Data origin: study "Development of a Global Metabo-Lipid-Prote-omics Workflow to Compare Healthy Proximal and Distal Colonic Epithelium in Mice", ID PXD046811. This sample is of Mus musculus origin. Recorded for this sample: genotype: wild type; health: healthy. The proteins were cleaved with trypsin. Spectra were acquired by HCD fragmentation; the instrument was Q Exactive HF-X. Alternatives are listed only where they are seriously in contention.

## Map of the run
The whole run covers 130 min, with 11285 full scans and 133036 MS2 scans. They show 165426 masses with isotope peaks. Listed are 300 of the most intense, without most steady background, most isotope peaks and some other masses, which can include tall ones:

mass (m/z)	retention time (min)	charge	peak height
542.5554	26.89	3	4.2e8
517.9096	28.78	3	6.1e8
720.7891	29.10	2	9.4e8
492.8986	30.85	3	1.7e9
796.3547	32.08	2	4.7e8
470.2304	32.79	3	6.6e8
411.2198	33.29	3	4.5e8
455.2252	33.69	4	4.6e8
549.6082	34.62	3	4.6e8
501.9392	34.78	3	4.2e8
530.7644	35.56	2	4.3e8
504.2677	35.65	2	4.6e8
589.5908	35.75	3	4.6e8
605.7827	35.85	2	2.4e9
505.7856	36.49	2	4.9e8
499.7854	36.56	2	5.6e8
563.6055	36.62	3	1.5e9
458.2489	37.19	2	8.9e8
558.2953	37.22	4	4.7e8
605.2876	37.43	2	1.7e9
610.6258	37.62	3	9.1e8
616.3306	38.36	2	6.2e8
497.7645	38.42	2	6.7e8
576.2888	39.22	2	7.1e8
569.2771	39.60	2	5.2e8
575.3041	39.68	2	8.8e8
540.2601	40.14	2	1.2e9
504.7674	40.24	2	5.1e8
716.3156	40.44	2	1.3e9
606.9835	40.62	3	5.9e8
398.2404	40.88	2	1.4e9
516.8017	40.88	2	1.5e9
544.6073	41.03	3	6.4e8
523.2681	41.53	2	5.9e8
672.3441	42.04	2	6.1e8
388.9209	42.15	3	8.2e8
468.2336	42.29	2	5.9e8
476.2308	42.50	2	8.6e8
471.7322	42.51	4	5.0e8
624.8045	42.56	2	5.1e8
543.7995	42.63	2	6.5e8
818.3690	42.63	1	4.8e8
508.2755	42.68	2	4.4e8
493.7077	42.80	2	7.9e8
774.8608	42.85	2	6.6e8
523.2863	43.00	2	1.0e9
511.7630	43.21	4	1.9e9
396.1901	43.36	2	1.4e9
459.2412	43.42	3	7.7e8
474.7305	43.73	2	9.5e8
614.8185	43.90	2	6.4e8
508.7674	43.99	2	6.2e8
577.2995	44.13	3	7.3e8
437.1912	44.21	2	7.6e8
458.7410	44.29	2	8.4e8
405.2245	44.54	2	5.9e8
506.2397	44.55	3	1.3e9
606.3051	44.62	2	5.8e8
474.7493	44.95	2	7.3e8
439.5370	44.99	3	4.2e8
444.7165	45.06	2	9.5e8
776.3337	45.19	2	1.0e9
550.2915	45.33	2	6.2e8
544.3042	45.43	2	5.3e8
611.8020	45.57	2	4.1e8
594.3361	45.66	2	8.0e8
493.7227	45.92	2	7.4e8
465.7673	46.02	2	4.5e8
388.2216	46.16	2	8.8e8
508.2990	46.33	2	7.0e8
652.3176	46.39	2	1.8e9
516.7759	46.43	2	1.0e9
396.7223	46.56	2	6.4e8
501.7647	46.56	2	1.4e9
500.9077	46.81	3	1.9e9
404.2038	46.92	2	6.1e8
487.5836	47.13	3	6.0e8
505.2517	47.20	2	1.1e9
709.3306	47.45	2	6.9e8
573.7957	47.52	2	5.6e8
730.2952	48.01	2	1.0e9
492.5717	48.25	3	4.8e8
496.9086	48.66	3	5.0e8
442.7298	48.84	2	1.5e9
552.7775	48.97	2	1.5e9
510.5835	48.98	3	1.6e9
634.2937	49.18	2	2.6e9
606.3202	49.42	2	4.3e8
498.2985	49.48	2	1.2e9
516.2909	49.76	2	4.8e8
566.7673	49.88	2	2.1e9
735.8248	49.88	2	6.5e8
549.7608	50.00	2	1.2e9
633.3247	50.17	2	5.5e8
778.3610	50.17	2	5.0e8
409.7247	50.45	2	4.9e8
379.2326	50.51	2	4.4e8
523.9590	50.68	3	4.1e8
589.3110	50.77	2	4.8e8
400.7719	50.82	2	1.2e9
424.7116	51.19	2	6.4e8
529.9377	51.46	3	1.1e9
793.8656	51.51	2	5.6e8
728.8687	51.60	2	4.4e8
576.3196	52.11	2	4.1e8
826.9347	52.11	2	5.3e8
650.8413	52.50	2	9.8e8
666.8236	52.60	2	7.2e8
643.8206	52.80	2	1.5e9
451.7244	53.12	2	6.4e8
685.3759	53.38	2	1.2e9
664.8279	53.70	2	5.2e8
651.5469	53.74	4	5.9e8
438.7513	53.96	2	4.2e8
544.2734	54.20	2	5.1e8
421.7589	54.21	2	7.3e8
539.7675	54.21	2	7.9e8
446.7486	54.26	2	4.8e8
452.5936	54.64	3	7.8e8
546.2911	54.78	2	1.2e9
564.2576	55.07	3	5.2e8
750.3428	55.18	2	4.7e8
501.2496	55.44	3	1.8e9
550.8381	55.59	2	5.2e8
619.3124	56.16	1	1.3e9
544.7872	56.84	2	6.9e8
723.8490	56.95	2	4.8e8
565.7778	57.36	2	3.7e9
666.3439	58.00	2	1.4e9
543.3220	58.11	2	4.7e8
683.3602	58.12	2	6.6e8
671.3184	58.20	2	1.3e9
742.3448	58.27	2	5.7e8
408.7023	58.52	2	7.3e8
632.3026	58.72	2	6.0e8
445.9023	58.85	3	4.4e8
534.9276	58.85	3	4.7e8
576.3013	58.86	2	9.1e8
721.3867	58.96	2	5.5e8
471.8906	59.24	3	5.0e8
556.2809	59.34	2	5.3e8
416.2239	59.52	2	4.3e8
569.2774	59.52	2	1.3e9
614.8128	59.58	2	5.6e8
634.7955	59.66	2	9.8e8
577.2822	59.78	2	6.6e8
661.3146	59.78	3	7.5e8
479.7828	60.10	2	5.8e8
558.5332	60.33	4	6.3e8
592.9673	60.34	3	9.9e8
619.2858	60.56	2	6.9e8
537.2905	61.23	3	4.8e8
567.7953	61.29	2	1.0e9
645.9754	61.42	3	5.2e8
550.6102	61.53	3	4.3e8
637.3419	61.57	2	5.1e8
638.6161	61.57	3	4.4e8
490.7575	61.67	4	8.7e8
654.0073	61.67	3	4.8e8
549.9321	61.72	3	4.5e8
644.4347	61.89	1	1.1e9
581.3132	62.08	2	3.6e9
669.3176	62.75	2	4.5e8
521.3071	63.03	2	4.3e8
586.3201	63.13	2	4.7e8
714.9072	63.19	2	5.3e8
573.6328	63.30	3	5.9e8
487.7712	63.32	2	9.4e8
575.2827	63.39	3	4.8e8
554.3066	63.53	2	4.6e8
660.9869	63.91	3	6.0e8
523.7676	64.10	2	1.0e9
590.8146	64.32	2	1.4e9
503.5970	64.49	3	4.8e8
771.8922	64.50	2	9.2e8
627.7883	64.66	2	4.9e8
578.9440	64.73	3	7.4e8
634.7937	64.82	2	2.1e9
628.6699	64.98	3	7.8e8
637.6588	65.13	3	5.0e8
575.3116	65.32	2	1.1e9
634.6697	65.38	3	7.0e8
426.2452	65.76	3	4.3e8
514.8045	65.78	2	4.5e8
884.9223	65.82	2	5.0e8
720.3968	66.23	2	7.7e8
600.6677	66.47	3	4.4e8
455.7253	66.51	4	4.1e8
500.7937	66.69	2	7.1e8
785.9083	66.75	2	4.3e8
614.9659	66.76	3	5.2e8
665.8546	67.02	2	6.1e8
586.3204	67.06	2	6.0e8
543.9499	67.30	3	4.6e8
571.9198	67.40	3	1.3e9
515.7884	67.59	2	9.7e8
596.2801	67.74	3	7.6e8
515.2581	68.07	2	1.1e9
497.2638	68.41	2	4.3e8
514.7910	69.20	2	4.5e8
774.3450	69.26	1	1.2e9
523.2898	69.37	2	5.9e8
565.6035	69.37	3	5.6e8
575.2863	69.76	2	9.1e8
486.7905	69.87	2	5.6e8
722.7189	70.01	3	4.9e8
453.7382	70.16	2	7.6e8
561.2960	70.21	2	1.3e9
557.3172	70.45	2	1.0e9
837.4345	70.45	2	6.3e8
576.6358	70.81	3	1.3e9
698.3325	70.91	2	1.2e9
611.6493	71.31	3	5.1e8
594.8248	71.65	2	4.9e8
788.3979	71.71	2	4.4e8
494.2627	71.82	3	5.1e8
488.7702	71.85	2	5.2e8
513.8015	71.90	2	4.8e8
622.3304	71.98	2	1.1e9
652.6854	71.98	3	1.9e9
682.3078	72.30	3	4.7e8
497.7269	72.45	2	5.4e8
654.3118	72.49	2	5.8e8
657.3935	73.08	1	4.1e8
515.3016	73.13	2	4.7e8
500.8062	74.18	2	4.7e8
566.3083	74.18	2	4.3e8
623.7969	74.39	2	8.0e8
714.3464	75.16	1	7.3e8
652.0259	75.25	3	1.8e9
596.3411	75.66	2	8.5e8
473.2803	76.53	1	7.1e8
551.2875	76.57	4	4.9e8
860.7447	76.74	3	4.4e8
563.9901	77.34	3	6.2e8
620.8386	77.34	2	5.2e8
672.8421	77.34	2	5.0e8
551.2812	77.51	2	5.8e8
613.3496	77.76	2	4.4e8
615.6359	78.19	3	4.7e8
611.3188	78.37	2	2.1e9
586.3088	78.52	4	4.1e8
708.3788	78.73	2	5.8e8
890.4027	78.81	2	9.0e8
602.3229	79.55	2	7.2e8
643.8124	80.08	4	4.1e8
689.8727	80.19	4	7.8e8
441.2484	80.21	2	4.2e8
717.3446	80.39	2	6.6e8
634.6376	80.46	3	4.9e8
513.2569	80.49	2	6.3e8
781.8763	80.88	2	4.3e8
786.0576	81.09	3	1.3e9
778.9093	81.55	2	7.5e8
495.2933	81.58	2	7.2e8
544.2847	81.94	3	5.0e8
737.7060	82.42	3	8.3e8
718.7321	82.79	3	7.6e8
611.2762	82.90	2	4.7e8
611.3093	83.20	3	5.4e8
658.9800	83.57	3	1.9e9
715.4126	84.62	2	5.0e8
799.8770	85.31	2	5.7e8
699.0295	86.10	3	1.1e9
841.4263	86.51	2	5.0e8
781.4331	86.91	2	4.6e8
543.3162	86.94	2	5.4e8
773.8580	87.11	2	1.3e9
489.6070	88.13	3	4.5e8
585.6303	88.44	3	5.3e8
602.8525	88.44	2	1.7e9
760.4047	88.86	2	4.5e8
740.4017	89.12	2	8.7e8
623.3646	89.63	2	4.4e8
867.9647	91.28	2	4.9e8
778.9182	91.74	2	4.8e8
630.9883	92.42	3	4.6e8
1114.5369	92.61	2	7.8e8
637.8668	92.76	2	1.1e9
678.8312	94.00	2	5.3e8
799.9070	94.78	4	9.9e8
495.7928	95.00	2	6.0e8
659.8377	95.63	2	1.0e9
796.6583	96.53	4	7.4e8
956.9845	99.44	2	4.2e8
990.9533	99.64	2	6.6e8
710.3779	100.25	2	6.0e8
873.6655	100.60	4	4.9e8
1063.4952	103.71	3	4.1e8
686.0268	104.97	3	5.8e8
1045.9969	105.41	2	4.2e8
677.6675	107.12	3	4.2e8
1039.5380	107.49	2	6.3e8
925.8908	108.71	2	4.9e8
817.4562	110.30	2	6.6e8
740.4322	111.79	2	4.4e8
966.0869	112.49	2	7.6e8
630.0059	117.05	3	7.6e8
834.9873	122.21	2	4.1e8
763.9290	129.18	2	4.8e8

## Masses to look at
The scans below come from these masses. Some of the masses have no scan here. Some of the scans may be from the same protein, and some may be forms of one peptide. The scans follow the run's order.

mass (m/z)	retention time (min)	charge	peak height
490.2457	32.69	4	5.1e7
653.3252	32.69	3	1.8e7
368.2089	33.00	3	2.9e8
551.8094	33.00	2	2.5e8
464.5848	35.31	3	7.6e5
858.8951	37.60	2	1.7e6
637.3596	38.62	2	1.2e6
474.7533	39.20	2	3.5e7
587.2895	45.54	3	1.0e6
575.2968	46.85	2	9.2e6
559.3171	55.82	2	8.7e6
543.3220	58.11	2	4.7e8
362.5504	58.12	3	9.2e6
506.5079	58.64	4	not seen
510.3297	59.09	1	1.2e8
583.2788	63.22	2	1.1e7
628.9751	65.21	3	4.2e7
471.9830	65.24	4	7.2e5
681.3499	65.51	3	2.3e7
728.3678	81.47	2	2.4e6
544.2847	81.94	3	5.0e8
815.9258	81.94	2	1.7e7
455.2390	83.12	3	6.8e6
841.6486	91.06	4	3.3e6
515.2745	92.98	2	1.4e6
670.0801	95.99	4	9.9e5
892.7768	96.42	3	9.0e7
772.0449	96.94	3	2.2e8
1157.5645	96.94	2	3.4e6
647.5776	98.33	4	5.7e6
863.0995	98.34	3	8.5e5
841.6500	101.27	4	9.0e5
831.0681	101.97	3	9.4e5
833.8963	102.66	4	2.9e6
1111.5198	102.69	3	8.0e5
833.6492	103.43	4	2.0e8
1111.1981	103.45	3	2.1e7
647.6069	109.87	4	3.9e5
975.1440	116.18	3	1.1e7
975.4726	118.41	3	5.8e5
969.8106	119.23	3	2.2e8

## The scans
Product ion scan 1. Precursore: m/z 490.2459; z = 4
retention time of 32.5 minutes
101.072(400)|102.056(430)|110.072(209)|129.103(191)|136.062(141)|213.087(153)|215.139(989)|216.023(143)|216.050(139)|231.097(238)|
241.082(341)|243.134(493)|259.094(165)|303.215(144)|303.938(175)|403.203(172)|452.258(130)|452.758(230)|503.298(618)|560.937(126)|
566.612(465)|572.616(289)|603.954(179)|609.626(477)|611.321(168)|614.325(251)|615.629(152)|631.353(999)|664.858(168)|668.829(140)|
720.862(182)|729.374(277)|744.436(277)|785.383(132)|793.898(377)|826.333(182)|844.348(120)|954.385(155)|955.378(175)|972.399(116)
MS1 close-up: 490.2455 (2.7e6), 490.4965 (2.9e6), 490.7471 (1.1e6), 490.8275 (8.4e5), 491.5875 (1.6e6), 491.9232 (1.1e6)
Peak annotations:
y2 303.215
y4 503.298
y5 631.353
y6 744.436
y11++ 664.858
y12++ 729.374
y13++ 793.898
y14+++ 572.616
y15+++ 615.629
b2 243.134
y1-H2O 129.103
y5-NH3 614.325
y12-NH3++ 720.862
y13-NH3++ 785.383
a2 215.139
int(EE-CO) 231.097
int(EE-H2O) 241.082
int(EE) 259.094
imm Q 101.072
imm E 102.056
Matches:
#1 LEEEEDRGQQLQAERK	0.99
Source protein: a variant or close relative of Myosin-11 (Myh11, O08638)

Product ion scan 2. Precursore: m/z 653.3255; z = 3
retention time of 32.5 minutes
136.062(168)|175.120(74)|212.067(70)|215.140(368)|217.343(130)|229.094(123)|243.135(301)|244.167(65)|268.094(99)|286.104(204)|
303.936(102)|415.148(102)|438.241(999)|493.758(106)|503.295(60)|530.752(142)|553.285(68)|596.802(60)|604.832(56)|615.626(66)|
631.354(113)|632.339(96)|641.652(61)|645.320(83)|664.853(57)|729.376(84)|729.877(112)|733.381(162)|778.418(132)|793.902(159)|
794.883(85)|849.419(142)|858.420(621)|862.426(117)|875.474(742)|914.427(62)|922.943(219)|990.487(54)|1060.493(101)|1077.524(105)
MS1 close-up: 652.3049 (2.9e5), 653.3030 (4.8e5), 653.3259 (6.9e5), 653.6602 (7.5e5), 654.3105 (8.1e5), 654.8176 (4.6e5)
The same neutral mass as scan 1, in a different charge state and at about the same time. Shared peaks include that scan's b2, y4, y5, y11++, y12++ and y13++.
Peak annotations:
y4 503.295
y5 631.354
y11++ 664.853
y12++ 729.376
y13++ 793.902
y14++ 858.420
y15++ 922.943
b2 243.135
y14-H2O++ 849.419
y15-NH3++ 914.427
a2 215.140
y12++ isotope 729.877
Matches:
#1 LEEEEDRGQQLQAERK	0.90
Source protein: a variant or close relative of Myosin-11 (Myh11, O08638)
Probable second peptide in the scan: NNSQETASDIAR (2+, m/z 653.30): y1 175.120, b2 229.094, y6 632.339, y7 733.381, y8 862.426, y9 990.487, y10 1077.524

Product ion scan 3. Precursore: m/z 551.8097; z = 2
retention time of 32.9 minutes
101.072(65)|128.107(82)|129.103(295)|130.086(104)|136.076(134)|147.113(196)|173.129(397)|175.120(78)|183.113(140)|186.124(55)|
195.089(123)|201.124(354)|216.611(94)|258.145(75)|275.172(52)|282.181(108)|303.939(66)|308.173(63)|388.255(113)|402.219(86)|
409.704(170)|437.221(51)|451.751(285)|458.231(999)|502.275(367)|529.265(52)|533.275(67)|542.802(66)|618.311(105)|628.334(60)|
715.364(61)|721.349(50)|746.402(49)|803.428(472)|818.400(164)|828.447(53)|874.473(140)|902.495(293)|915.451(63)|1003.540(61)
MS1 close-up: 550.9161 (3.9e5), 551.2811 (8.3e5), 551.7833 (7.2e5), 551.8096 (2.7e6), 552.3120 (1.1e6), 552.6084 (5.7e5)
Peak annotations:
y1 147.113
y2 275.172
y3 388.255
y5 618.311
y6 746.402
y7 803.428
y7++ 402.219
y8 902.495
y8++ 451.751
y9 1003.540
y9++ 502.275
b2 201.124
b7 715.364
b8 828.447
y1-H2O 129.103
y1-NH3 130.086
y2-NH3 258.145
b2-H2O 183.113
b3-H2O 282.181
a2 173.129
precursor-H2O++ 542.802
int(GK) 186.124
imm Q 101.072
Matches:
#1 VTVGKDDIQK	0.99
Source protein: Myosin-11 (Myh11, O08638)

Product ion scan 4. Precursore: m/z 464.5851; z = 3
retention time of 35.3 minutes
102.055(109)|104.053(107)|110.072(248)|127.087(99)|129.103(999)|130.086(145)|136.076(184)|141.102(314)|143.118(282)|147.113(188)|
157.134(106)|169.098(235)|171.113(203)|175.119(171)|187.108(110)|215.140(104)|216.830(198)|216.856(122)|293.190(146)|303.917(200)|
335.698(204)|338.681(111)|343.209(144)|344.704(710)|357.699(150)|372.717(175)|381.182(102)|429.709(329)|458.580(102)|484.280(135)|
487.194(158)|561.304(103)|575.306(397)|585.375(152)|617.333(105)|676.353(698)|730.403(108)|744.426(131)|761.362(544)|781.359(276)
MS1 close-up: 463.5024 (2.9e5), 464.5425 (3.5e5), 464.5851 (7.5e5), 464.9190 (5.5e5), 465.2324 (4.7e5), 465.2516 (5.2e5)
Peak annotations:
y1 147.113
y5 575.306
y6 676.353
y6++ 338.681
y1-H2O 129.103
y1-NH3 130.086
b2-NH3 169.098
precursor-H2O+++ 458.580
imm E 102.055
Matches:
#1 GKKDSSITGELEK	0.90
Source protein: Myosin-11 (Myh11, O08638)

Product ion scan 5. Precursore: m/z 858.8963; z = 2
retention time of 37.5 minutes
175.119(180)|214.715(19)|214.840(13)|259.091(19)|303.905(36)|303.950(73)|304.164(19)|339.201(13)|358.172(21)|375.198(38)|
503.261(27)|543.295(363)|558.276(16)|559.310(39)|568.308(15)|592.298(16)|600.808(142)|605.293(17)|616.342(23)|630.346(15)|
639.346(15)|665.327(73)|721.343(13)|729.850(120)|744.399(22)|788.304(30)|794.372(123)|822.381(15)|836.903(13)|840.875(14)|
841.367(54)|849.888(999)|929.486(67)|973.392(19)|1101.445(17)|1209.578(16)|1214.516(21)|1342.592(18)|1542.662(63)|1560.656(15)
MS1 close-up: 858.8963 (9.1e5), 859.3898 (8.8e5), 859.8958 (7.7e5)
Peak annotations:
y1 175.119
y2 304.164
y3 375.198
y4 503.261
y5 616.342
y6 744.399
y8 929.486
y9++ 543.295
y10++ 600.808
y11++ 665.327
y12++ 729.850
y13++ 794.372
b2 259.091
b6 788.304
b8 973.392
b9 1101.445
b10 1214.516
b11 1342.592
b13 1542.662
y3-NH3 358.172
y10-NH3++ 592.298
y12-NH3++ 721.343
precursor-H2O++ 849.888
Matches:
#1 EEEEDRGQQLQAER	0.99
Source protein: a variant or close relative of Myosin-11 (Myh11, O08638)

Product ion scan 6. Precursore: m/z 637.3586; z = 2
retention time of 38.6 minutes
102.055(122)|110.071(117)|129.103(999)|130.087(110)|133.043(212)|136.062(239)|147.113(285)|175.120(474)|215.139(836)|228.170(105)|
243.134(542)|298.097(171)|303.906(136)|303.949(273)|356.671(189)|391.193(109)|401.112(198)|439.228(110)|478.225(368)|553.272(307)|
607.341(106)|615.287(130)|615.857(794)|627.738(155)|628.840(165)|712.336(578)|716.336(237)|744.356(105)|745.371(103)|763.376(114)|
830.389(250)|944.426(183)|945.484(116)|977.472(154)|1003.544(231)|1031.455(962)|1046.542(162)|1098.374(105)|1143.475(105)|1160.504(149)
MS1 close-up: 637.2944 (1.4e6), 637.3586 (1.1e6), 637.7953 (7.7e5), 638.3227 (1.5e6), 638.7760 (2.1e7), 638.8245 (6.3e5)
Peak annotations:
y1 147.113
y8 945.484
y9 1046.542
b2 228.170
y1-H2O 129.103
y1-NH3 130.087
precursor-NH3++ 628.840
Matches:
#1 KVTVGK[+43.0058]DDIQK	0.40
#2 other	0.60
Source protein: Myosin-11 (Myh11, O08638), if the peptide is right

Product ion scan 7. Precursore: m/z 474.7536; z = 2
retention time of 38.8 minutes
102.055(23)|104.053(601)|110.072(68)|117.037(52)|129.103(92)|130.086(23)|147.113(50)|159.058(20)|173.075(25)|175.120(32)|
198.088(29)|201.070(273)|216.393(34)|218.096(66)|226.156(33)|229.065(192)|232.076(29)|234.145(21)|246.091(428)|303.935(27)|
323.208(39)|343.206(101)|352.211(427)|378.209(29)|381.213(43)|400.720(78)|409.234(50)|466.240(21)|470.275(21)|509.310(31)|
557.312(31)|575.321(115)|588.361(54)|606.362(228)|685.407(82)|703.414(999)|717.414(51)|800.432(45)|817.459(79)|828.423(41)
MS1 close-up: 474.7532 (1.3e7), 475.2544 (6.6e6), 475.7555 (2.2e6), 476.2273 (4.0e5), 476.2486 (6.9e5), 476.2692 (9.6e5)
Peak annotations:
y1 147.113
y2 234.145
y3 381.213
y4 509.310
y5 606.362
y6 703.414
y6++ 352.211
y7 817.459
y7++ 409.234
b2 246.091
y1-H2O 129.103
y1-NH3 130.086
y6-H2O 685.407
y6-H2O++ 343.206
y7-NH3 800.432
y7-NH3++ 400.720
b2-NH3 229.065
a2 218.096
precursor-NH3++ 466.240
int(PK) 226.156
int(PPK) 323.208
int(PPKF) 470.275
int(PPKFS) 557.312
imm M 104.053
Matches:
#1 MNPPKFSK	0.99
Source protein: Myosin-11 (Myh11, O08638) (or a close relative)

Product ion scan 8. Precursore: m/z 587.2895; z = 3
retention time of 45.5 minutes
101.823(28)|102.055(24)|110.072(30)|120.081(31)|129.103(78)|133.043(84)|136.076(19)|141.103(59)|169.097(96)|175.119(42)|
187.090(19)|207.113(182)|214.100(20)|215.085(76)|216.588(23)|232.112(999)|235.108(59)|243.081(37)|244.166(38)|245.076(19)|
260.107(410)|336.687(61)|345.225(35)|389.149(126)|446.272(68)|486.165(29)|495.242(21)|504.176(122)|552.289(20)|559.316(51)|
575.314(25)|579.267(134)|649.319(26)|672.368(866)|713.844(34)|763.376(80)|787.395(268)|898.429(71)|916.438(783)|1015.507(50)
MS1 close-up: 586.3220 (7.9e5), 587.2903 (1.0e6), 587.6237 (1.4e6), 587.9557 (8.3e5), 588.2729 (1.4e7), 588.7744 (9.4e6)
Peak annotations:
y2 244.166
y5 552.289
y11++ 649.319
y12++ 713.844
y13++ 763.376
b2 235.108
y1-H2O 129.103
a2 207.113
imm E 102.055
imm H 110.072
imm F 120.081
imm C(cam) 133.043
Matches:
#1 SFVEKLC[+57.0215]SEQGNHPK	0.90
Source protein: Myosin-11 (Myh11, O08638)

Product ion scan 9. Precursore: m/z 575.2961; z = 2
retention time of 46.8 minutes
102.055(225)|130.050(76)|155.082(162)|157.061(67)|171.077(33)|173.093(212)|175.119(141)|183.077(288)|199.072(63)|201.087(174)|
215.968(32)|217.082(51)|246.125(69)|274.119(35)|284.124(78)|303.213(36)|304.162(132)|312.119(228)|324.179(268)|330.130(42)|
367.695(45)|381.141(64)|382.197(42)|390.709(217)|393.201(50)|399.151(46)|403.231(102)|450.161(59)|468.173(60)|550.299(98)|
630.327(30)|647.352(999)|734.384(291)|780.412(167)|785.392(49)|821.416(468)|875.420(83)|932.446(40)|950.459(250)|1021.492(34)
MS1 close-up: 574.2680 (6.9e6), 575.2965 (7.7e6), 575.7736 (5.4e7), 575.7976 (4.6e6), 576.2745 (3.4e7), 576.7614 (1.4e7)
Peak annotations:
y1 175.119
y2 303.213
y6 780.412
y6++ 390.709
y6-NH3++ 382.197
imm E 102.055
Matches:
#1 C[+39.9949]IIPNHEKR	0.40
#2 other	0.60
Source protein: Myosin-11 (Myh11, O08638) (or a close relative), if the peptide is right

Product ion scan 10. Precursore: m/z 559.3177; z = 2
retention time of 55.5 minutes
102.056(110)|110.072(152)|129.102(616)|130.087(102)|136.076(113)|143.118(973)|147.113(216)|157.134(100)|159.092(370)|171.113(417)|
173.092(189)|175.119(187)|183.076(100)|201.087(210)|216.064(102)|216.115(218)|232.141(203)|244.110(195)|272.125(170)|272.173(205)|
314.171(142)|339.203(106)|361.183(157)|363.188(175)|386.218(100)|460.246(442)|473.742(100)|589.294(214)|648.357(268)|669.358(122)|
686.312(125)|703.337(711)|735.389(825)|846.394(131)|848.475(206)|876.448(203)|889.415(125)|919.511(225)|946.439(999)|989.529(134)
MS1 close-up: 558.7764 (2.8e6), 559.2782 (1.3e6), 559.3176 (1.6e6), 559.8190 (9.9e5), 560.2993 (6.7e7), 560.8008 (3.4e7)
Peak annotations:
y1 147.113
y3 363.188
y4 460.246
y7 876.448
y8 989.529
y1-H2O 129.102
y1-NH3 130.087
imm E 102.056
imm W 159.092
Matches:
#1 KLVW[+31.9898]VPSEK	0.85
#2 other	0.15
Source protein: Myosin-11 (Myh11, O08638)

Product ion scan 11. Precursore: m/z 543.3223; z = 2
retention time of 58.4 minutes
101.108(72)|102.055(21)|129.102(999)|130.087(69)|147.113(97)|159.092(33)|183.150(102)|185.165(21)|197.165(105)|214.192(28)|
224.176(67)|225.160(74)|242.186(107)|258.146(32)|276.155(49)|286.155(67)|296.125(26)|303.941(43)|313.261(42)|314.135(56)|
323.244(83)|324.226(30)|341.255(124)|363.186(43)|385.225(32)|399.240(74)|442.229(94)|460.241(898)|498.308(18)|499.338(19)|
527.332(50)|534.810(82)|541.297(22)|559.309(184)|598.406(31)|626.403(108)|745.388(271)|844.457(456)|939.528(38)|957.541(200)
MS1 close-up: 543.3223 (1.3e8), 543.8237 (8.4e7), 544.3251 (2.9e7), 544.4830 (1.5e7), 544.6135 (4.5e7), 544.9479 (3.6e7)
Against scan 10, this peptide measures about 31.99 Da lighter. The peaks in common include scan 10's y1, y3 and y4. Moved by the same mass: that scan's y7 to 844.457, y8 to 957.541.
Peak annotations:
y1 147.113
y2 276.155
y3 363.186
y4 460.241
y5 559.309
y6 745.388
y7 844.457
y8 957.541
b2 242.186
b3 341.255
b4 527.332
b5 626.403
b8 939.528
y1-H2O 129.102
y1-NH3 130.087
y2-H2O 258.146
y4-H2O 442.229
y5-H2O 541.297
b2-H2O 224.176
b2-NH3 225.160
b3-H2O 323.244
b3-NH3 324.226
a1 101.108
a2 214.192
a3 313.261
a4 499.338
a5 598.406
precursor-NH3++ 534.810
int(VW) 286.155
int(PSE-H2O) 296.125
int(PSE) 314.135
int(VWV) 385.225
int(LVW) 399.240
int(LVWV) 498.308
imm E 102.055
imm W 159.092
Matches:
#1 KLVWVPSEK	0.99
Source protein: Myosin-11 (Myh11, O08638)

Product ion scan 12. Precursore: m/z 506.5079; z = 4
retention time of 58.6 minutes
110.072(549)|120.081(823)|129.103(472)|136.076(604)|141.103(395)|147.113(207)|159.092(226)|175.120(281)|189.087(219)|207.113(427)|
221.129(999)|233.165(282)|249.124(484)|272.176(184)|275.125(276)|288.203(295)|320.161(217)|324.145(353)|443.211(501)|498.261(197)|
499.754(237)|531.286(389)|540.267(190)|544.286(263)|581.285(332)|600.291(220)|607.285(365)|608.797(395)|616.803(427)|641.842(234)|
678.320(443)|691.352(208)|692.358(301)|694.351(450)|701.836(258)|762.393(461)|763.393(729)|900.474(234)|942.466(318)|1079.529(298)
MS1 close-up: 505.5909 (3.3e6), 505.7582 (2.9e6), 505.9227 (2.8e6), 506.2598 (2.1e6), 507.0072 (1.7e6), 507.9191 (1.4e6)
Peak annotations:
y1 175.120
y5 607.285
y6 678.320
b7++ 443.211
b8++ 499.754
b9++ 581.285
b10++ 616.803
imm H 110.072
imm Y 136.076
Matches:
#1 RHEMPPHIYAIAD[-18.0106]TAYR	0.20
#2 RHEMPPHIYAIADT[-18.0106]AYR	0.20
#3 other	0.60
Source protein: Myosin-11 (Myh11, O08638), if the peptide is right

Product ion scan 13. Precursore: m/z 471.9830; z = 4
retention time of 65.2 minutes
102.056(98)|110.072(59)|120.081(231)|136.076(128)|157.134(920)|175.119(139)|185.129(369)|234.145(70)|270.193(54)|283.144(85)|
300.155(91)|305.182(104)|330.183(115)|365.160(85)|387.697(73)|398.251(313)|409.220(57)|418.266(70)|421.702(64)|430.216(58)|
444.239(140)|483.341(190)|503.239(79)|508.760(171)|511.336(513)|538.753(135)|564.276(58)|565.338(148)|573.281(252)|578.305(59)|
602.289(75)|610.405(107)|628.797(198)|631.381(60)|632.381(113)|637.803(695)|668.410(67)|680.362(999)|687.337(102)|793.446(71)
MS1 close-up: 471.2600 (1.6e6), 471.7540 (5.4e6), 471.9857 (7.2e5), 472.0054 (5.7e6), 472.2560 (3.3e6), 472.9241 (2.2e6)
Peak annotations:
y1 175.119
y3 409.220
b6++ 365.160
b7++ 421.702
b8++ 503.239
b9++ 538.753
imm E 102.056
imm H 110.072
imm Y 136.076
Matches:
#1 HEMPPHIYAIADTAYR	0.90
Source protein: Myosin-11 (Myh11, O08638)

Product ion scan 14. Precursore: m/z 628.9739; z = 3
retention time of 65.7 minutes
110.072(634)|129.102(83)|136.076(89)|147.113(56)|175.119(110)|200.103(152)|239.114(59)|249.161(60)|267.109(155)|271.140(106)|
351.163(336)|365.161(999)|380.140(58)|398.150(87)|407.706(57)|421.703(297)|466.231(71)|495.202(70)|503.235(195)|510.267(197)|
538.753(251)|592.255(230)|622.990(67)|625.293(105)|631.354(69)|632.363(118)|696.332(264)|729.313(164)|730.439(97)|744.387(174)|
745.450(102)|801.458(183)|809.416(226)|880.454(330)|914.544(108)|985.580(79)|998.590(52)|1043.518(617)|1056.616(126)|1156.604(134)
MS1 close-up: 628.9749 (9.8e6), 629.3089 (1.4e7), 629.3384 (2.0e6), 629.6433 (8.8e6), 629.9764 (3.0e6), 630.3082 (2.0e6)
Same neutral mass as scan 13, at another charge and at about the same time. Shared peaks include scan 13's b6++, b7++, b8++, b9++ and y1.
Peak annotations:
y1 175.119
y4 510.267
y5 625.293
y6 696.332
y7 809.416
y8 880.454
y9 1043.518
y10 1156.604
y13++ 744.387
b2 267.109
b3 398.150
b4 495.202
b5 592.255
b6 729.313
b6++ 365.161
b7++ 421.703
b8++ 503.235
b9++ 538.753
b3-H2O 380.140
a2 239.114
imm H 110.072
imm Y 136.076
Matches:
#1 HEMPPHIYAIADTAYR	0.99
Source protein: Myosin-11 (Myh11, O08638)
Probable second peptide in the scan: AQAALAVNISAAR (2+, m/z 628.36): b2 200.103, b3 271.140, y6 631.354, y8 801.458, y9 914.544, y10 985.580, y11 1056.616

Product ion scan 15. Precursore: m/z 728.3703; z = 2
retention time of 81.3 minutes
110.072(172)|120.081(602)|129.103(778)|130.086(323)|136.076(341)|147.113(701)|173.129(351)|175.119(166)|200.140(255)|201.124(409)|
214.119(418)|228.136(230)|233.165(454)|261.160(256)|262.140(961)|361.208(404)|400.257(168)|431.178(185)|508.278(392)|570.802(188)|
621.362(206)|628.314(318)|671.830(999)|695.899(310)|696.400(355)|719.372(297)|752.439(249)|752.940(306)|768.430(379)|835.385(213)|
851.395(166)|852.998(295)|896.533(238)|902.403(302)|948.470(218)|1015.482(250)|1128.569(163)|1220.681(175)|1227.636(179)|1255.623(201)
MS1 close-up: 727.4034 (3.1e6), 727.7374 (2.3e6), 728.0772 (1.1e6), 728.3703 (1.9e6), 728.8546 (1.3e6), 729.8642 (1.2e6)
Peak annotations:
y1 147.113
y2 262.140
y3 361.208
y4 508.278
y5 621.362
y6 768.430
y7 896.533
y9++ 570.802
y10 1255.623
y10++ 628.314
y11++ 671.830
b2 201.124
b4 431.178
b7 835.385
b8 948.470
y1-H2O 129.103
y1-NH3 130.086
a2 173.129
precursor-H2O++ 719.372
int(FL-CO) 233.165
int(FL) 261.160
imm F 120.081
Matches:
#1 LSDDEKFLFVDK	0.99
Source protein: Myosin-11 (Myh11, O08638)

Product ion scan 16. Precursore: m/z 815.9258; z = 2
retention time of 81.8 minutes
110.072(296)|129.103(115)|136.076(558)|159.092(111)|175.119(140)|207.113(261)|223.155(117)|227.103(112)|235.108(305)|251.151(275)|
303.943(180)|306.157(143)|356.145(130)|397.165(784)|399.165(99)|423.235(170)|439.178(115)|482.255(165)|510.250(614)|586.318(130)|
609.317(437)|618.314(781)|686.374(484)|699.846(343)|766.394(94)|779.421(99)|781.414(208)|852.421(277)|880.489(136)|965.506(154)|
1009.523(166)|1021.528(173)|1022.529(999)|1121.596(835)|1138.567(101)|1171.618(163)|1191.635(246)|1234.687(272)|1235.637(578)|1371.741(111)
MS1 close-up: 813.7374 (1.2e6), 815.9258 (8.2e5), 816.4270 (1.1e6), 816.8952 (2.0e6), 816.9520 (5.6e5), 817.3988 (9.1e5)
Peak annotations:
y1 175.119
y3 423.235
y7 852.421
y8 965.506
y9 1022.529
y10 1121.596
y11 1234.687
y12 1371.741
y12++ 686.374
y13++ 766.394
b3 397.165
b4 510.250
b5 609.317
b7 779.421
a4 482.255
int(HL-CO) 223.155
int(HL) 251.151
imm H 110.072
Matches:
#1 VC[+57.0215]HLVGINVTDFTR	0.99
Source protein: Myosin-11 (Myh11, O08638)

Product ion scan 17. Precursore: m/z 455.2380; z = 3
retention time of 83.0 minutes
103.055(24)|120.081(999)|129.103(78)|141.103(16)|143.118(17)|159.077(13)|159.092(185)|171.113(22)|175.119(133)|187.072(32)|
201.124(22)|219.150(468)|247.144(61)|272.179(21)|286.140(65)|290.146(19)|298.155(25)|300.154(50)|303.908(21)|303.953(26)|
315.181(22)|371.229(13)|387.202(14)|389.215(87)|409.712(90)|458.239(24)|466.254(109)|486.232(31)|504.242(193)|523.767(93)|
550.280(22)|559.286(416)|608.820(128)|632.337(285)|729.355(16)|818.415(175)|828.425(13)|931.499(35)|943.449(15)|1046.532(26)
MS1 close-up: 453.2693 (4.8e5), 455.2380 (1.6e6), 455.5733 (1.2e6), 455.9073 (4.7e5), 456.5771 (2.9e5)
Peak annotations:
y1 175.119
y2 290.146
y3 389.215
y4 504.242
y5 632.337
y6 818.415
y6++ 409.712
y7 931.499
y7++ 466.254
y8 1046.532
y8++ 523.767
y9++ 559.286
y10++ 608.820
b2 247.144
y4-H2O 486.232
y9-H2O++ 550.280
a2 219.150
int(VA-CO) 143.118
int(AD-CO) 159.077
int(VA) 171.113
int(AD) 187.072
int(VAD) 286.140
int(ADL) 300.154
int(WK) 315.181
imm F 120.081
imm W 159.092
Matches:
#1 FVADLWKDVDR	0.99
Source protein: Myosin-11 (Myh11, O08638)

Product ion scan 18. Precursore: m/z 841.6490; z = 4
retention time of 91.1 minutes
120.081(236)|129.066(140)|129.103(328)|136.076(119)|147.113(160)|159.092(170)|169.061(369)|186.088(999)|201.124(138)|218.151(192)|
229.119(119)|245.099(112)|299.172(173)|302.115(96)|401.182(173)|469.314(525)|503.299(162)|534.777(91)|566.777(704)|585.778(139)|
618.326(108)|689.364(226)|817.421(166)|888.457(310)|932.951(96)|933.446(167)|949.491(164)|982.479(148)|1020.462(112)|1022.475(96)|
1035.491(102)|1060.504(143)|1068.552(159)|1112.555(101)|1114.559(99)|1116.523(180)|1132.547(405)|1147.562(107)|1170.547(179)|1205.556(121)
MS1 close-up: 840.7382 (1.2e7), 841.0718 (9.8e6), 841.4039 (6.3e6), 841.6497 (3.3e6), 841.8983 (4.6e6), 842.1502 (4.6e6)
Peak annotations:
y1 147.113
y2 218.151
y4 503.299
y5 618.326
y6 689.364
y7 817.421
y8 888.457
y9 1035.491
y10 1132.547
y10++ 566.777
y26+++ 1022.475
b2 186.088
b3 299.172
b9 1020.462
b19++ 1116.523
y1-H2O 129.103
y2-NH3 201.124
y10-CH4SO 1068.552
y10-CH4SO++ 534.777
b2-NH3 169.061
int(DW) 302.115
int(DWV) 401.182
imm F 120.081
imm W 159.092
Matches:
#1 GQLSDDEKFLFVDKNFM[+15.9949]NSPM[+15.9949]AQADWVAK	0.90
Source protein: Myosin-11 (Myh11, O08638)

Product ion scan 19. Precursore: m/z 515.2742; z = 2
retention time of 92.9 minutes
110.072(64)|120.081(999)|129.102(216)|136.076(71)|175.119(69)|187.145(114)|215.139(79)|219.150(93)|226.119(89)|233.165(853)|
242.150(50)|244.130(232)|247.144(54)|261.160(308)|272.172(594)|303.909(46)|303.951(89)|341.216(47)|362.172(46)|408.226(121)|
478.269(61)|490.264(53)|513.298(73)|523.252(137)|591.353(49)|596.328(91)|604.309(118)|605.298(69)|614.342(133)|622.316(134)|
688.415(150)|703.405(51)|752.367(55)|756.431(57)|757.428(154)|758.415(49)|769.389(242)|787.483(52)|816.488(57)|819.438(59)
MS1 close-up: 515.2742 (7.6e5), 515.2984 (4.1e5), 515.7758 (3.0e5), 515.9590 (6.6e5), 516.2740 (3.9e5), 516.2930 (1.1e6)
Peak annotations:
y4 523.252
y6 769.389
b2 261.160
b3 408.226
y5-NH3 605.298
y6-NH3 752.367
b5-H2O 604.309
a2 233.165
int(FV-CO) 219.150
int(DK) 244.130
int(FV) 247.144
int(FVD) 362.172
int(FVDK) 490.264
imm F 120.081
Matches:
#1 FLFVDKNF	0.95
Source protein: Myosin-11 (Myh11, O08638)

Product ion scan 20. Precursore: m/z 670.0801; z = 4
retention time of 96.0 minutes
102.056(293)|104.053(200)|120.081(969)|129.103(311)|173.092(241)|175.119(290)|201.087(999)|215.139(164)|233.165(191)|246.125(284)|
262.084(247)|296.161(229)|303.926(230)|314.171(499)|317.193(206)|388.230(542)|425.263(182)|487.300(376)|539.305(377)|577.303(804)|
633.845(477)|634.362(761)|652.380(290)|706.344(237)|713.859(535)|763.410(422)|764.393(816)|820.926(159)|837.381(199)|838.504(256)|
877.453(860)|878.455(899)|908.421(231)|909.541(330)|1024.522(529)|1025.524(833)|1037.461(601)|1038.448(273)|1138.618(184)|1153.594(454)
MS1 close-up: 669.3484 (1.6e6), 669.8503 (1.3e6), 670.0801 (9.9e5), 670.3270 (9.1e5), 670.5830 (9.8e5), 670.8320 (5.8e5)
Peak annotations:
y1 175.119
y4 539.305
y10 1153.594
y10++ 577.303
y11++ 633.845
y12++ 713.859
y13++ 764.393
y14++ 820.926
b5++ 296.161
b6 706.344
b7 837.381
b8 908.421
b9 1037.461
int(AE-CO) 173.092
int(AE) 201.087
int(LT) 215.139
int(TC[+57.0215]) 262.084
int(AEL) 314.171
imm E 102.056
imm M 104.053
imm F 120.081
Matches:
#1 FSKVEDMAELTC[+57.0215]LN[+0.9840]EASVLHNLR	0.95
Source protein: Myosin-11 (Myh11, O08638)

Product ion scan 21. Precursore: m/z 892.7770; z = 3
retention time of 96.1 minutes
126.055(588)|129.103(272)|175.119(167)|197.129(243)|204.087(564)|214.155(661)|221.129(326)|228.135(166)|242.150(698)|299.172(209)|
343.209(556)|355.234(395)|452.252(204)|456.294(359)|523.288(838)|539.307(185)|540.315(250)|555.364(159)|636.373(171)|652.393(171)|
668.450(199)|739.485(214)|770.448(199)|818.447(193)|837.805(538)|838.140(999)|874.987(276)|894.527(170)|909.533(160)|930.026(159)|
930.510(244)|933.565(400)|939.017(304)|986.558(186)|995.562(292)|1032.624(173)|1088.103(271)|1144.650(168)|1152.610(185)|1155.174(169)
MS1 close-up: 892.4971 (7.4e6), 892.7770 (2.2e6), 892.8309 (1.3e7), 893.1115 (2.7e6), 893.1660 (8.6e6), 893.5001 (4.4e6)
Compared with scan 20, the neutral mass is about 0.98 Da lighter. Recurring here: that scan's y1 and y4. Shifted by that mass: scan 20's y10 to 1152.610.
Peak annotations:
y1 175.119
y4 539.307
y5 652.393
y8 909.533
y10 1152.610
Matches:
#1 FSKVEDMAELTC[+57.0215]LNEASVLHNLR	0.60
#2 other	0.40
Source protein: Myosin-11 (Myh11, O08638), if the peptide is right

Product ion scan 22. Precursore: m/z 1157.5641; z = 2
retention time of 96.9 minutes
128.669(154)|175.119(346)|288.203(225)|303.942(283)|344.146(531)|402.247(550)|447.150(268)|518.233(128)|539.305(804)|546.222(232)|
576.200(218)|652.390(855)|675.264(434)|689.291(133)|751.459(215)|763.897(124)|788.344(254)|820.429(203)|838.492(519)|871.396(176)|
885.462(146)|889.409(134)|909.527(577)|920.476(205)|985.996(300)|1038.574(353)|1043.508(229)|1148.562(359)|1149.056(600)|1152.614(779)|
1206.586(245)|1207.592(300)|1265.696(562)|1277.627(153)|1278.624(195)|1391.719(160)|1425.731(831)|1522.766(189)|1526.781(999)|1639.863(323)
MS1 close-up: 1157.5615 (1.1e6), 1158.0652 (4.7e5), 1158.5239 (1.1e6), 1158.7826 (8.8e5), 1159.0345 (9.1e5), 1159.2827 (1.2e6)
Peak annotations:
y1 175.119
y2 288.203
y3 402.247
y4 539.305
y5 652.390
y6 751.459
y7 838.492
y8 909.527
y9 1038.574
y10 1152.614
y11 1265.696
y12 1425.731
y13 1526.781
y13++ 763.897
y14 1639.863
y14++ 820.429
y16++ 920.476
y17++ 985.996
y18++ 1043.508
b3 344.146
b5 546.222
b6 675.264
b7 788.344
b8-H2O 871.396
a5 518.233
precursor-H2O++ 1148.562
precursor-NH3++ 1149.056
Matches:
#1 VEDMAELTC[+57.0215]LNEASVLHNLR	0.99
Source protein: Myosin-11 (Myh11, O08638)

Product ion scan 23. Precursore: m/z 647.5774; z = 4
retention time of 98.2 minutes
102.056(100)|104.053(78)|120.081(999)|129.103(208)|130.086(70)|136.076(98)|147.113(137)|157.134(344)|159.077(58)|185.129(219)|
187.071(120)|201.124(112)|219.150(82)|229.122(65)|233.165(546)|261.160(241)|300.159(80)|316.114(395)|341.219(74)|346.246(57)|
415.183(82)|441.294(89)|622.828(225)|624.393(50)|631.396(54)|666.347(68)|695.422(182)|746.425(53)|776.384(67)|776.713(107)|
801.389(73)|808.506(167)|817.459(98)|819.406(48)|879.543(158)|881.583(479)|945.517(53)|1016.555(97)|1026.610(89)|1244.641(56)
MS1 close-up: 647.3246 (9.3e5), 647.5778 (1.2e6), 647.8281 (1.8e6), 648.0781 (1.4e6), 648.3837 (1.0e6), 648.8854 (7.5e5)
Peak annotations:
y1 147.113
y3 346.246
y5 631.396
y6 746.425
y7 817.459
y8 945.517
y9 1016.555
y11 1244.641
y11++ 622.828
y12++ 666.347
y20+++ 776.384
b2 261.160
y1-H2O 129.103
y1-NH3 130.086
a2 233.165
int(AD-CO) 159.077
int(AD) 187.071
imm M 104.053
imm F 120.081
y20+++ isotope 776.713
Matches:
#1 FLFVDKNFMNSPMAQADWVAKK	0.90
Source protein: Myosin-11 (Myh11, O08638)

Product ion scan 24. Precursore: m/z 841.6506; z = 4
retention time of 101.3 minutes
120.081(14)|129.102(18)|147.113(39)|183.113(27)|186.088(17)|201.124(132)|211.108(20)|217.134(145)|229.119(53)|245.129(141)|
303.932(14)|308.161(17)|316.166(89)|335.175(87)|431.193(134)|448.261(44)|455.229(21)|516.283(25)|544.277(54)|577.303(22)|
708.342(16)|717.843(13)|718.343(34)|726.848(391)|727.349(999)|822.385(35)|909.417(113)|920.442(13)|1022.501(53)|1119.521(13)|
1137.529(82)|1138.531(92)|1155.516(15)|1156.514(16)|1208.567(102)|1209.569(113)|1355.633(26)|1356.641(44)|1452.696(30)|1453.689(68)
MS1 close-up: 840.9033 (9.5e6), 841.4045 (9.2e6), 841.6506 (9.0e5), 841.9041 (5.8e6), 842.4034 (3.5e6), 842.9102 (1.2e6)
Peak annotations:
y1 147.113
y8 920.442
b2 186.088
y1-H2O 129.102
y2-NH3 201.124
imm F 120.081
Matches:
#1 GQLSDDEKFLFVDKNFMNSPMAQADW[+31.9898]VAK	0.35
#2 other	0.65
Source protein: Myosin-11 (Myh11, O08638), if the peptide is right

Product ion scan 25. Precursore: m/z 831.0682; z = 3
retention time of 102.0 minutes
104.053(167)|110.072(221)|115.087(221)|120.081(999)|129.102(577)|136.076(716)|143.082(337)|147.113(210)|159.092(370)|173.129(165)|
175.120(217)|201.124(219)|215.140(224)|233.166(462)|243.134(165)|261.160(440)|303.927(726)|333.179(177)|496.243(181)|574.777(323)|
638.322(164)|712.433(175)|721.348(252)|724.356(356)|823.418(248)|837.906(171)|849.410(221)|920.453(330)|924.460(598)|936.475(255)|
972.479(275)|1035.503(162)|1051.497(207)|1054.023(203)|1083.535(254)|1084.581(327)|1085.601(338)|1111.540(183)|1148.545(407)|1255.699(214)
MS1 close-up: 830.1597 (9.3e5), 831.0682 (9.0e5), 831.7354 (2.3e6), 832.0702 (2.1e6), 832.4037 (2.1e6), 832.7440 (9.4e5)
Peak annotations:
y1 147.113
y6 721.348
y7 849.410
y8 920.453
y9 1051.497
y10 1148.545
y10++ 574.777
b2 261.160
y1-H2O 129.102
y2-NH3 201.124
a2 233.166
imm M 104.053
imm F 120.081
imm W 159.092
Matches:
#1 FLFVDKNFMNSPMAQADW[+31.9898]VAK	0.35
#2 other	0.65
Source protein: Myosin-11 (Myh11, O08638), if the peptide is right

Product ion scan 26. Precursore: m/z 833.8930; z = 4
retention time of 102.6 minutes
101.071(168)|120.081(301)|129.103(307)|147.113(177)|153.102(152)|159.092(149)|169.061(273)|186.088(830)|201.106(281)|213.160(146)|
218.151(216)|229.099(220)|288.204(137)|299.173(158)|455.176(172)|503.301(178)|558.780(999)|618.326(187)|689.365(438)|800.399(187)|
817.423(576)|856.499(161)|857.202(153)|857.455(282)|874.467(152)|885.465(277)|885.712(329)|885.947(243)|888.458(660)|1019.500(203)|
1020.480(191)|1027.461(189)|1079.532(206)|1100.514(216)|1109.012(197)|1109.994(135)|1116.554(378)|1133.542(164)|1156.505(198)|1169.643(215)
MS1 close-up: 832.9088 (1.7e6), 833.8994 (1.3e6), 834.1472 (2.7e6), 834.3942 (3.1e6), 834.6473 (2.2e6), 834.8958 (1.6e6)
Against scan 18, the neutral mass is about 31.02 Da lighter. Recurring here: that scan's b3, y1, y2, y4, y5, y6, y7 and y8.
Peak annotations:
y1 147.113
y2 218.151
y4 503.301
y5 618.326
y6 689.365
y7 817.423
y8 888.458
y9 1019.500
y10 1116.554
y10++ 558.780
y19++ 1100.514
b2 186.088
b3 299.173
b10 1133.542
b19++ 1109.012
y1-H2O 129.103
y7-NH3 800.399
b2-NH3 169.061
int(PM-CO) 201.106
int(PM) 229.099
imm Q 101.071
imm F 120.081
imm W 159.092
Matches:
#1 GQLSDDEKFLFVDKN[+0.9840]FMNSPMAQADWVAK	0.55
#2 GQLSDDEKFLFVDKNFMN[+0.9840]SPMAQADWVAK	0.30
#3 other	0.15
Source protein: Myosin-11 (Myh11, O08638)

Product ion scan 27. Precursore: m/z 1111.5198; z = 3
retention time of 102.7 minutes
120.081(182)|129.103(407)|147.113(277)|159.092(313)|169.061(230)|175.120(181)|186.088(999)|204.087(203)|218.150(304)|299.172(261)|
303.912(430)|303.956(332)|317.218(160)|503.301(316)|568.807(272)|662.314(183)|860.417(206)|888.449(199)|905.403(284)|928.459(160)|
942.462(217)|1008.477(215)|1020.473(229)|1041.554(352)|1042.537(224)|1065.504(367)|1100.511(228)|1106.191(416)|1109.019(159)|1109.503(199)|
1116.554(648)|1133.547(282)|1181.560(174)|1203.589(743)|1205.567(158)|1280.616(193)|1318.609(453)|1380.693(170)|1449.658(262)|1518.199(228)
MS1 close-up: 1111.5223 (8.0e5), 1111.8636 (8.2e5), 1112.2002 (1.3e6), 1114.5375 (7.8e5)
Compared with scan 18, the neutral mass is about 31.03 Da lighter. Recurring here: that scan's b2, b3, b9, y1, y2, y4 and y8.
Peak annotations:
y1 147.113
y2 218.150
y3 317.218
y4 503.301
y8 888.449
y10 1116.554
y11 1203.589
y12 1318.609
y13 1449.658
y19++ 1100.511
b2 186.088
b3 299.172
b9 1020.473
b10 1133.547
b11 1280.616
b16++ 942.462
b18++ 1065.504
b19++ 1109.019
y1-H2O 129.103
b2-NH3 169.061
b15-NH3++ 860.417
imm F 120.081
imm W 159.092
Matches:
#1 GQLSDDEKFLFVDKNFMN[+0.9840]SPMAQADWVAK	0.99
Source protein: Myosin-11 (Myh11, O08638)

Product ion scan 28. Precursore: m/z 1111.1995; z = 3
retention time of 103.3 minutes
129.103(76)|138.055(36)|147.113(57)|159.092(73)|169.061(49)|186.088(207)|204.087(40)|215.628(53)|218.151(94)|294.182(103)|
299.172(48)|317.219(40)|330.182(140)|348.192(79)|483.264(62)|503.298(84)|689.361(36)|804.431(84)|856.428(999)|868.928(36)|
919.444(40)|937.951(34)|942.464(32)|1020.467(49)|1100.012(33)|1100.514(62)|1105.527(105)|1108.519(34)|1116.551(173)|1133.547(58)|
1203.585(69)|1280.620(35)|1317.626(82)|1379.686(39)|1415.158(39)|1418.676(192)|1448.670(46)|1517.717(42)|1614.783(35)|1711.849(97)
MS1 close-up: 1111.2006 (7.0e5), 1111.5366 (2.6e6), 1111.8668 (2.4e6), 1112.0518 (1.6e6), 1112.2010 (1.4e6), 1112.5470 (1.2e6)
Against scan 27, the neutral mass is about 0.96 Da lighter. The peaks in common include that scan's b11, b16++, y1, y2, y3, y4, y10 and y11. Moved by the same mass, divided by the ion's charge: scan 27's b19++ to 1108.519, y12 to 1317.626, y13 to 1448.670, y19++ to 1100.012.
Peak annotations:
y1 147.113
y2 218.151
y3 317.219
y4 503.298
y6 689.361
y10 1116.551
y11 1203.585
y12 1317.626
y13 1448.670
y16++ 919.444
y19++ 1100.012
b2 186.088
b3 299.172
b9 1020.467
b10 1133.547
b11 1280.620
b12 1379.686
b15++ 868.928
b16++ 942.464
b19++ 1108.519
b25++ 1415.158
y1-H2O 129.103
b2-NH3 169.061
precursor-NH3+++ 1105.527
imm W 159.092
y19++ isotope 1100.514
Matches:
#1 GQLSDDEKFLFVDKNFMNSPMAQADWVAK	0.99
Source protein: Myosin-11 (Myh11, O08638)
Probable second peptide in the scan: FSLYPPVPGQESSLQWAGMK (2+, m/z 1111.55): b3 348.192, b7 804.431, y13 1418.676, y16 1711.849

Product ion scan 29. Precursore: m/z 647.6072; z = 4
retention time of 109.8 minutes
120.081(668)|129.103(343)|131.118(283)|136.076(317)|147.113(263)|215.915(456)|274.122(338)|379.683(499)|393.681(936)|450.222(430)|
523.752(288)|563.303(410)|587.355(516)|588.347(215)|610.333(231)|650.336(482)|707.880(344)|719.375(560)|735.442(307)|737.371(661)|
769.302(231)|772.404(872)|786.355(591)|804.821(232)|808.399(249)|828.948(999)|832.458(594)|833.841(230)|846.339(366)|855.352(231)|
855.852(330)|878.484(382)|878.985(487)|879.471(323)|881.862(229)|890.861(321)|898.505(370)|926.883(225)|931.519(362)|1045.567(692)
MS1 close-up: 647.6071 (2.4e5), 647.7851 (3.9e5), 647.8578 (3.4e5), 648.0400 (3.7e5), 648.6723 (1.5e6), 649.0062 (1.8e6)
Peak annotations:
y5 587.355
y12++ 707.880
y13++ 772.404
y14++ 828.948
y15++ 878.484
b7 719.375
b8 832.458
b9 931.519
imm F 120.081
y15++ isotope 878.985
Matches:
#1 SGKLDAFLVLEQLRC[+57.0215]NGVLEGIR	0.90
Source protein: Myosin-11 (Myh11, O08638)

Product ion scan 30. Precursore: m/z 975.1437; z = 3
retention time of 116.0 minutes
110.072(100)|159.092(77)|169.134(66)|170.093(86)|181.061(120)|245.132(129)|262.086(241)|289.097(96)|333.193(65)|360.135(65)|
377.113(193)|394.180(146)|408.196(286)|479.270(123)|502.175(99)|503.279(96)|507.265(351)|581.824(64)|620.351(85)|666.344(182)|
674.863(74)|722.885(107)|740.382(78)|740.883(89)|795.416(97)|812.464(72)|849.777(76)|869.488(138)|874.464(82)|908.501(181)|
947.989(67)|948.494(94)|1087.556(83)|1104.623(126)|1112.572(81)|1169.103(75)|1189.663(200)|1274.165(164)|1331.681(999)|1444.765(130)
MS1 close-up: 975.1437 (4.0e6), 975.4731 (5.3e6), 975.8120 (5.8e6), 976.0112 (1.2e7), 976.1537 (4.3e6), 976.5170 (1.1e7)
Peak annotations:
y2 333.193
y13++ 740.883
y17++ 947.989
y21++ 1169.103
y23++ 1274.165
y23+++ 849.777
y24++ 1331.681
b2 262.086
b3 377.113
imm W 159.092
y17++ isotope 948.494
Matches:
#1 NM[+15.9949]DPLNDNVTSLLNASSDKFVADLWK	0.60
#2 other	0.40
Source protein: Myosin-11 (Myh11, O08638), if the peptide is right
Probable second peptide in the scan: IMYVLPFSMGPVGSPLSR (2+, m/z 976.01): b2 245.132, b3 408.196, b4 507.265, b5 620.351, y8 812.464, y9 869.488, y11 1087.556, y14 1444.765

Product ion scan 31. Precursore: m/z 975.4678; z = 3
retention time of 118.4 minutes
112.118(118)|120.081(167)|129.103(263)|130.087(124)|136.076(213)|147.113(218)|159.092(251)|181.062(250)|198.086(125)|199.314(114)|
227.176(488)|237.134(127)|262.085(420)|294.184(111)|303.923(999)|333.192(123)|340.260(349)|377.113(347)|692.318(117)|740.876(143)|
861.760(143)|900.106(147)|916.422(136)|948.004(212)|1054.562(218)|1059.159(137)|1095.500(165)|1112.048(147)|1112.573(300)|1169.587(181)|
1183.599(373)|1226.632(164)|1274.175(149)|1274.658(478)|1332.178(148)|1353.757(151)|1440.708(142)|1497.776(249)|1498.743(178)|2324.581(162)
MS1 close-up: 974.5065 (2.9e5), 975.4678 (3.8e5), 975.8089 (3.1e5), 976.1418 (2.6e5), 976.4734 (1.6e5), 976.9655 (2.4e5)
Peak annotations:
y1 147.113
y2 333.192
y13++ 740.876
y17++ 948.004
y19++ 1054.562
y20++ 1112.048
y21++ 1169.587
y23++ 1274.658
y24++ 1332.178
b2 262.085
b3 377.113
y1-H2O 129.103
y1-NH3 130.087
b2-CH4SO 198.086
imm F 120.081
imm W 159.092
Matches:
#1 NM[+15.9949]DPLN[+0.9840]DNVTSLLNASSDKFVADLWK	0.50
#2 NM[+15.9949]DPLNDN[+0.9840]VTSLLNASSDKFVADLWK	0.30
#3 other	0.20
Source protein: Myosin-11 (Myh11, O08638)

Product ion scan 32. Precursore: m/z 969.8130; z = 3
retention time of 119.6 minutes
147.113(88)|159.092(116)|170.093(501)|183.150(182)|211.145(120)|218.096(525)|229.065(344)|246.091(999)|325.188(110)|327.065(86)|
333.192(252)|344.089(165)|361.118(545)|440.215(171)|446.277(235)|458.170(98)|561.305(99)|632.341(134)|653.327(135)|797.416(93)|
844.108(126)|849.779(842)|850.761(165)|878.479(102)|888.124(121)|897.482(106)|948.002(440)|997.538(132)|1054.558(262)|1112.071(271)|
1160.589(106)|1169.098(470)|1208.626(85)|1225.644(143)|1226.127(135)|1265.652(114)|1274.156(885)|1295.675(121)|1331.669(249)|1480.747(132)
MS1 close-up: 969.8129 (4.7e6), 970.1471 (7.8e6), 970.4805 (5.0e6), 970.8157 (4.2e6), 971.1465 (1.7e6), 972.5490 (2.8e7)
Peak annotations:
y1 147.113
y2 333.192
y3 446.277
y4 561.305
y5 632.341
y7 878.479
y10 1208.626
y11 1295.675
y13 1480.747
y14++ 797.416
y16++ 897.482
y17++ 948.002
y18++ 997.538
y19++ 1054.558
y20++ 1112.071
y21++ 1169.098
y22++ 1225.644
y23++ 1274.156
y23+++ 849.779
y24++ 1331.669
y24+++ 888.124
b2 246.091
b3 361.118
b4 458.170
y21-NH3++ 1160.589
y23-NH3++ 1265.652
b2-NH3 229.065
b3-NH3 344.089
a2 218.096
int(PL-CO) 183.150
int(PL) 211.145
int(PLN) 325.188
int(DPLN) 440.215
int(PLNDNV) 653.327
imm W 159.092
Matches:
#1 NMDPLNDNVTSLLNASSDKFVADLWK	0.99
Source protein: Myosin-11 (Myh11, O08638)

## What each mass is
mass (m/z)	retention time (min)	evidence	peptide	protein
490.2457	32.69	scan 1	LEEEEDRGQQLQAERK	a variant or close relative of Myh11
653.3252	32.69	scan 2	LEEEEDRGQQLQAERK	a variant or close relative of Myh11
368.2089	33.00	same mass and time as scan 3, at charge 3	VTVGKDDIQK	Myh11
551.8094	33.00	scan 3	VTVGKDDIQK	Myh11
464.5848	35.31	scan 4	GKKDSSITGELEK	Myh11
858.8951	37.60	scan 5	EEEEDRGQQLQAER	a variant or close relative of Myh11
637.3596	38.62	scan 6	KVTVGK[+43.0058]DDIQK (only a guess)	Myh11, if the peptide is right
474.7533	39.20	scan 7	MNPPKFSK	Myh11 (or a close relative)
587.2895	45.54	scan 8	SFVEKLC[+57.0215]SEQGNHPK	Myh11
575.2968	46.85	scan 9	C[+39.9949]IIPNHEKR (only a guess)	Myh11 (or a close relative), if the peptide is right
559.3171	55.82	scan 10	KLVW[+31.9898]VPSEK	Myh11
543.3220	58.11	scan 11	KLVWVPSEK	Myh11
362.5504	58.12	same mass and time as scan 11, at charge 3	KLVWVPSEK	Myh11
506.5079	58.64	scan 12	RHEMPPHIYAIAD[-18.0106]TAYR (only a guess)	Myh11, if the peptide is right
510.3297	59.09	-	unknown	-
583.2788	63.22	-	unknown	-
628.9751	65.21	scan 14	HEMPPHIYAIADTAYR	Myh11
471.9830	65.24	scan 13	HEMPPHIYAIADTAYR	Myh11
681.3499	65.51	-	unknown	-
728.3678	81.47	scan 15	LSDDEKFLFVDK	Myh11
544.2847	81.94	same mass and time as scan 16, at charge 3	VC[+57.0215]HLVGINVTDFTR	Myh11
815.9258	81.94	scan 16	VC[+57.0215]HLVGINVTDFTR	Myh11
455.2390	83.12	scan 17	FVADLWKDVDR	Myh11
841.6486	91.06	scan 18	GQLSDDEKFLFVDKNFM[+15.9949]NSPM[+15.9949]AQADWVAK	Myh11
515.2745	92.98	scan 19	FLFVDKNF	Myh11
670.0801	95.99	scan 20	FSKVEDMAELTC[+57.0215]LN[+0.9840]EASVLHNLR	Myh11
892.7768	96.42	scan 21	FSKVEDMAELTC[+57.0215]LNEASVLHNLR (uncertain)	Myh11, if the peptide is right
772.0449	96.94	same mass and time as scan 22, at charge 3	VEDMAELTC[+57.0215]LNEASVLHNLR	Myh11
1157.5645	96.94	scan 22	VEDMAELTC[+57.0215]LNEASVLHNLR	Myh11
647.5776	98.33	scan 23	FLFVDKNFMNSPMAQADWVAKK	Myh11
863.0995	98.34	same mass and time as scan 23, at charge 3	FLFVDKNFMNSPMAQADWVAKK	Myh11
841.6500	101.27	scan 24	GQLSDDEKFLFVDKNFMNSPMAQADW[+31.9898]VAK (only a guess)	Myh11, if the peptide is right
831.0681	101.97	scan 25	FLFVDKNFMNSPMAQADW[+31.9898]VAK (only a guess)	Myh11, if the peptide is right
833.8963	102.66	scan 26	GQLSDDEKFLFVDKN[+0.9840]FMNSPMAQADWVAK (site uncertain)	Myh11
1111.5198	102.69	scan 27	GQLSDDEKFLFVDKNFMN[+0.9840]SPMAQADWVAK	Myh11
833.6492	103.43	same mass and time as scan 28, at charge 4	GQLSDDEKFLFVDKNFMNSPMAQADWVAK	Myh11
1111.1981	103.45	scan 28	GQLSDDEKFLFVDKNFMNSPMAQADWVAK	Myh11
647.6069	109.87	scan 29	SGKLDAFLVLEQLRC[+57.0215]NGVLEGIR	Myh11
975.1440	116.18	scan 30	NM[+15.9949]DPLNDNVTSLLNASSDKFVADLWK (uncertain)	Myh11, if the peptide is right
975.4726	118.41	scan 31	NM[+15.9949]DPLN[+0.9840]DNVTSLLNASSDKFVADLWK (site uncertain)	Myh11
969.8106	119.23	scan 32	NMDPLNDNVTSLLNASSDKFVADLWK	Myh11

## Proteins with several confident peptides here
- Scans 1, 2, 3, 4, 5, 7, 8, 10, 11, 13, 14, 15, 16, 17, 18, 19, 20, 22, 23, 26, 27, 28, 29, 31 and 32: 18 peptides of Myosin-11 (Myh11, O08638) or of its close relatives. Scans 6, 9, 12, 21, 24, 25 and 30 may belong here too.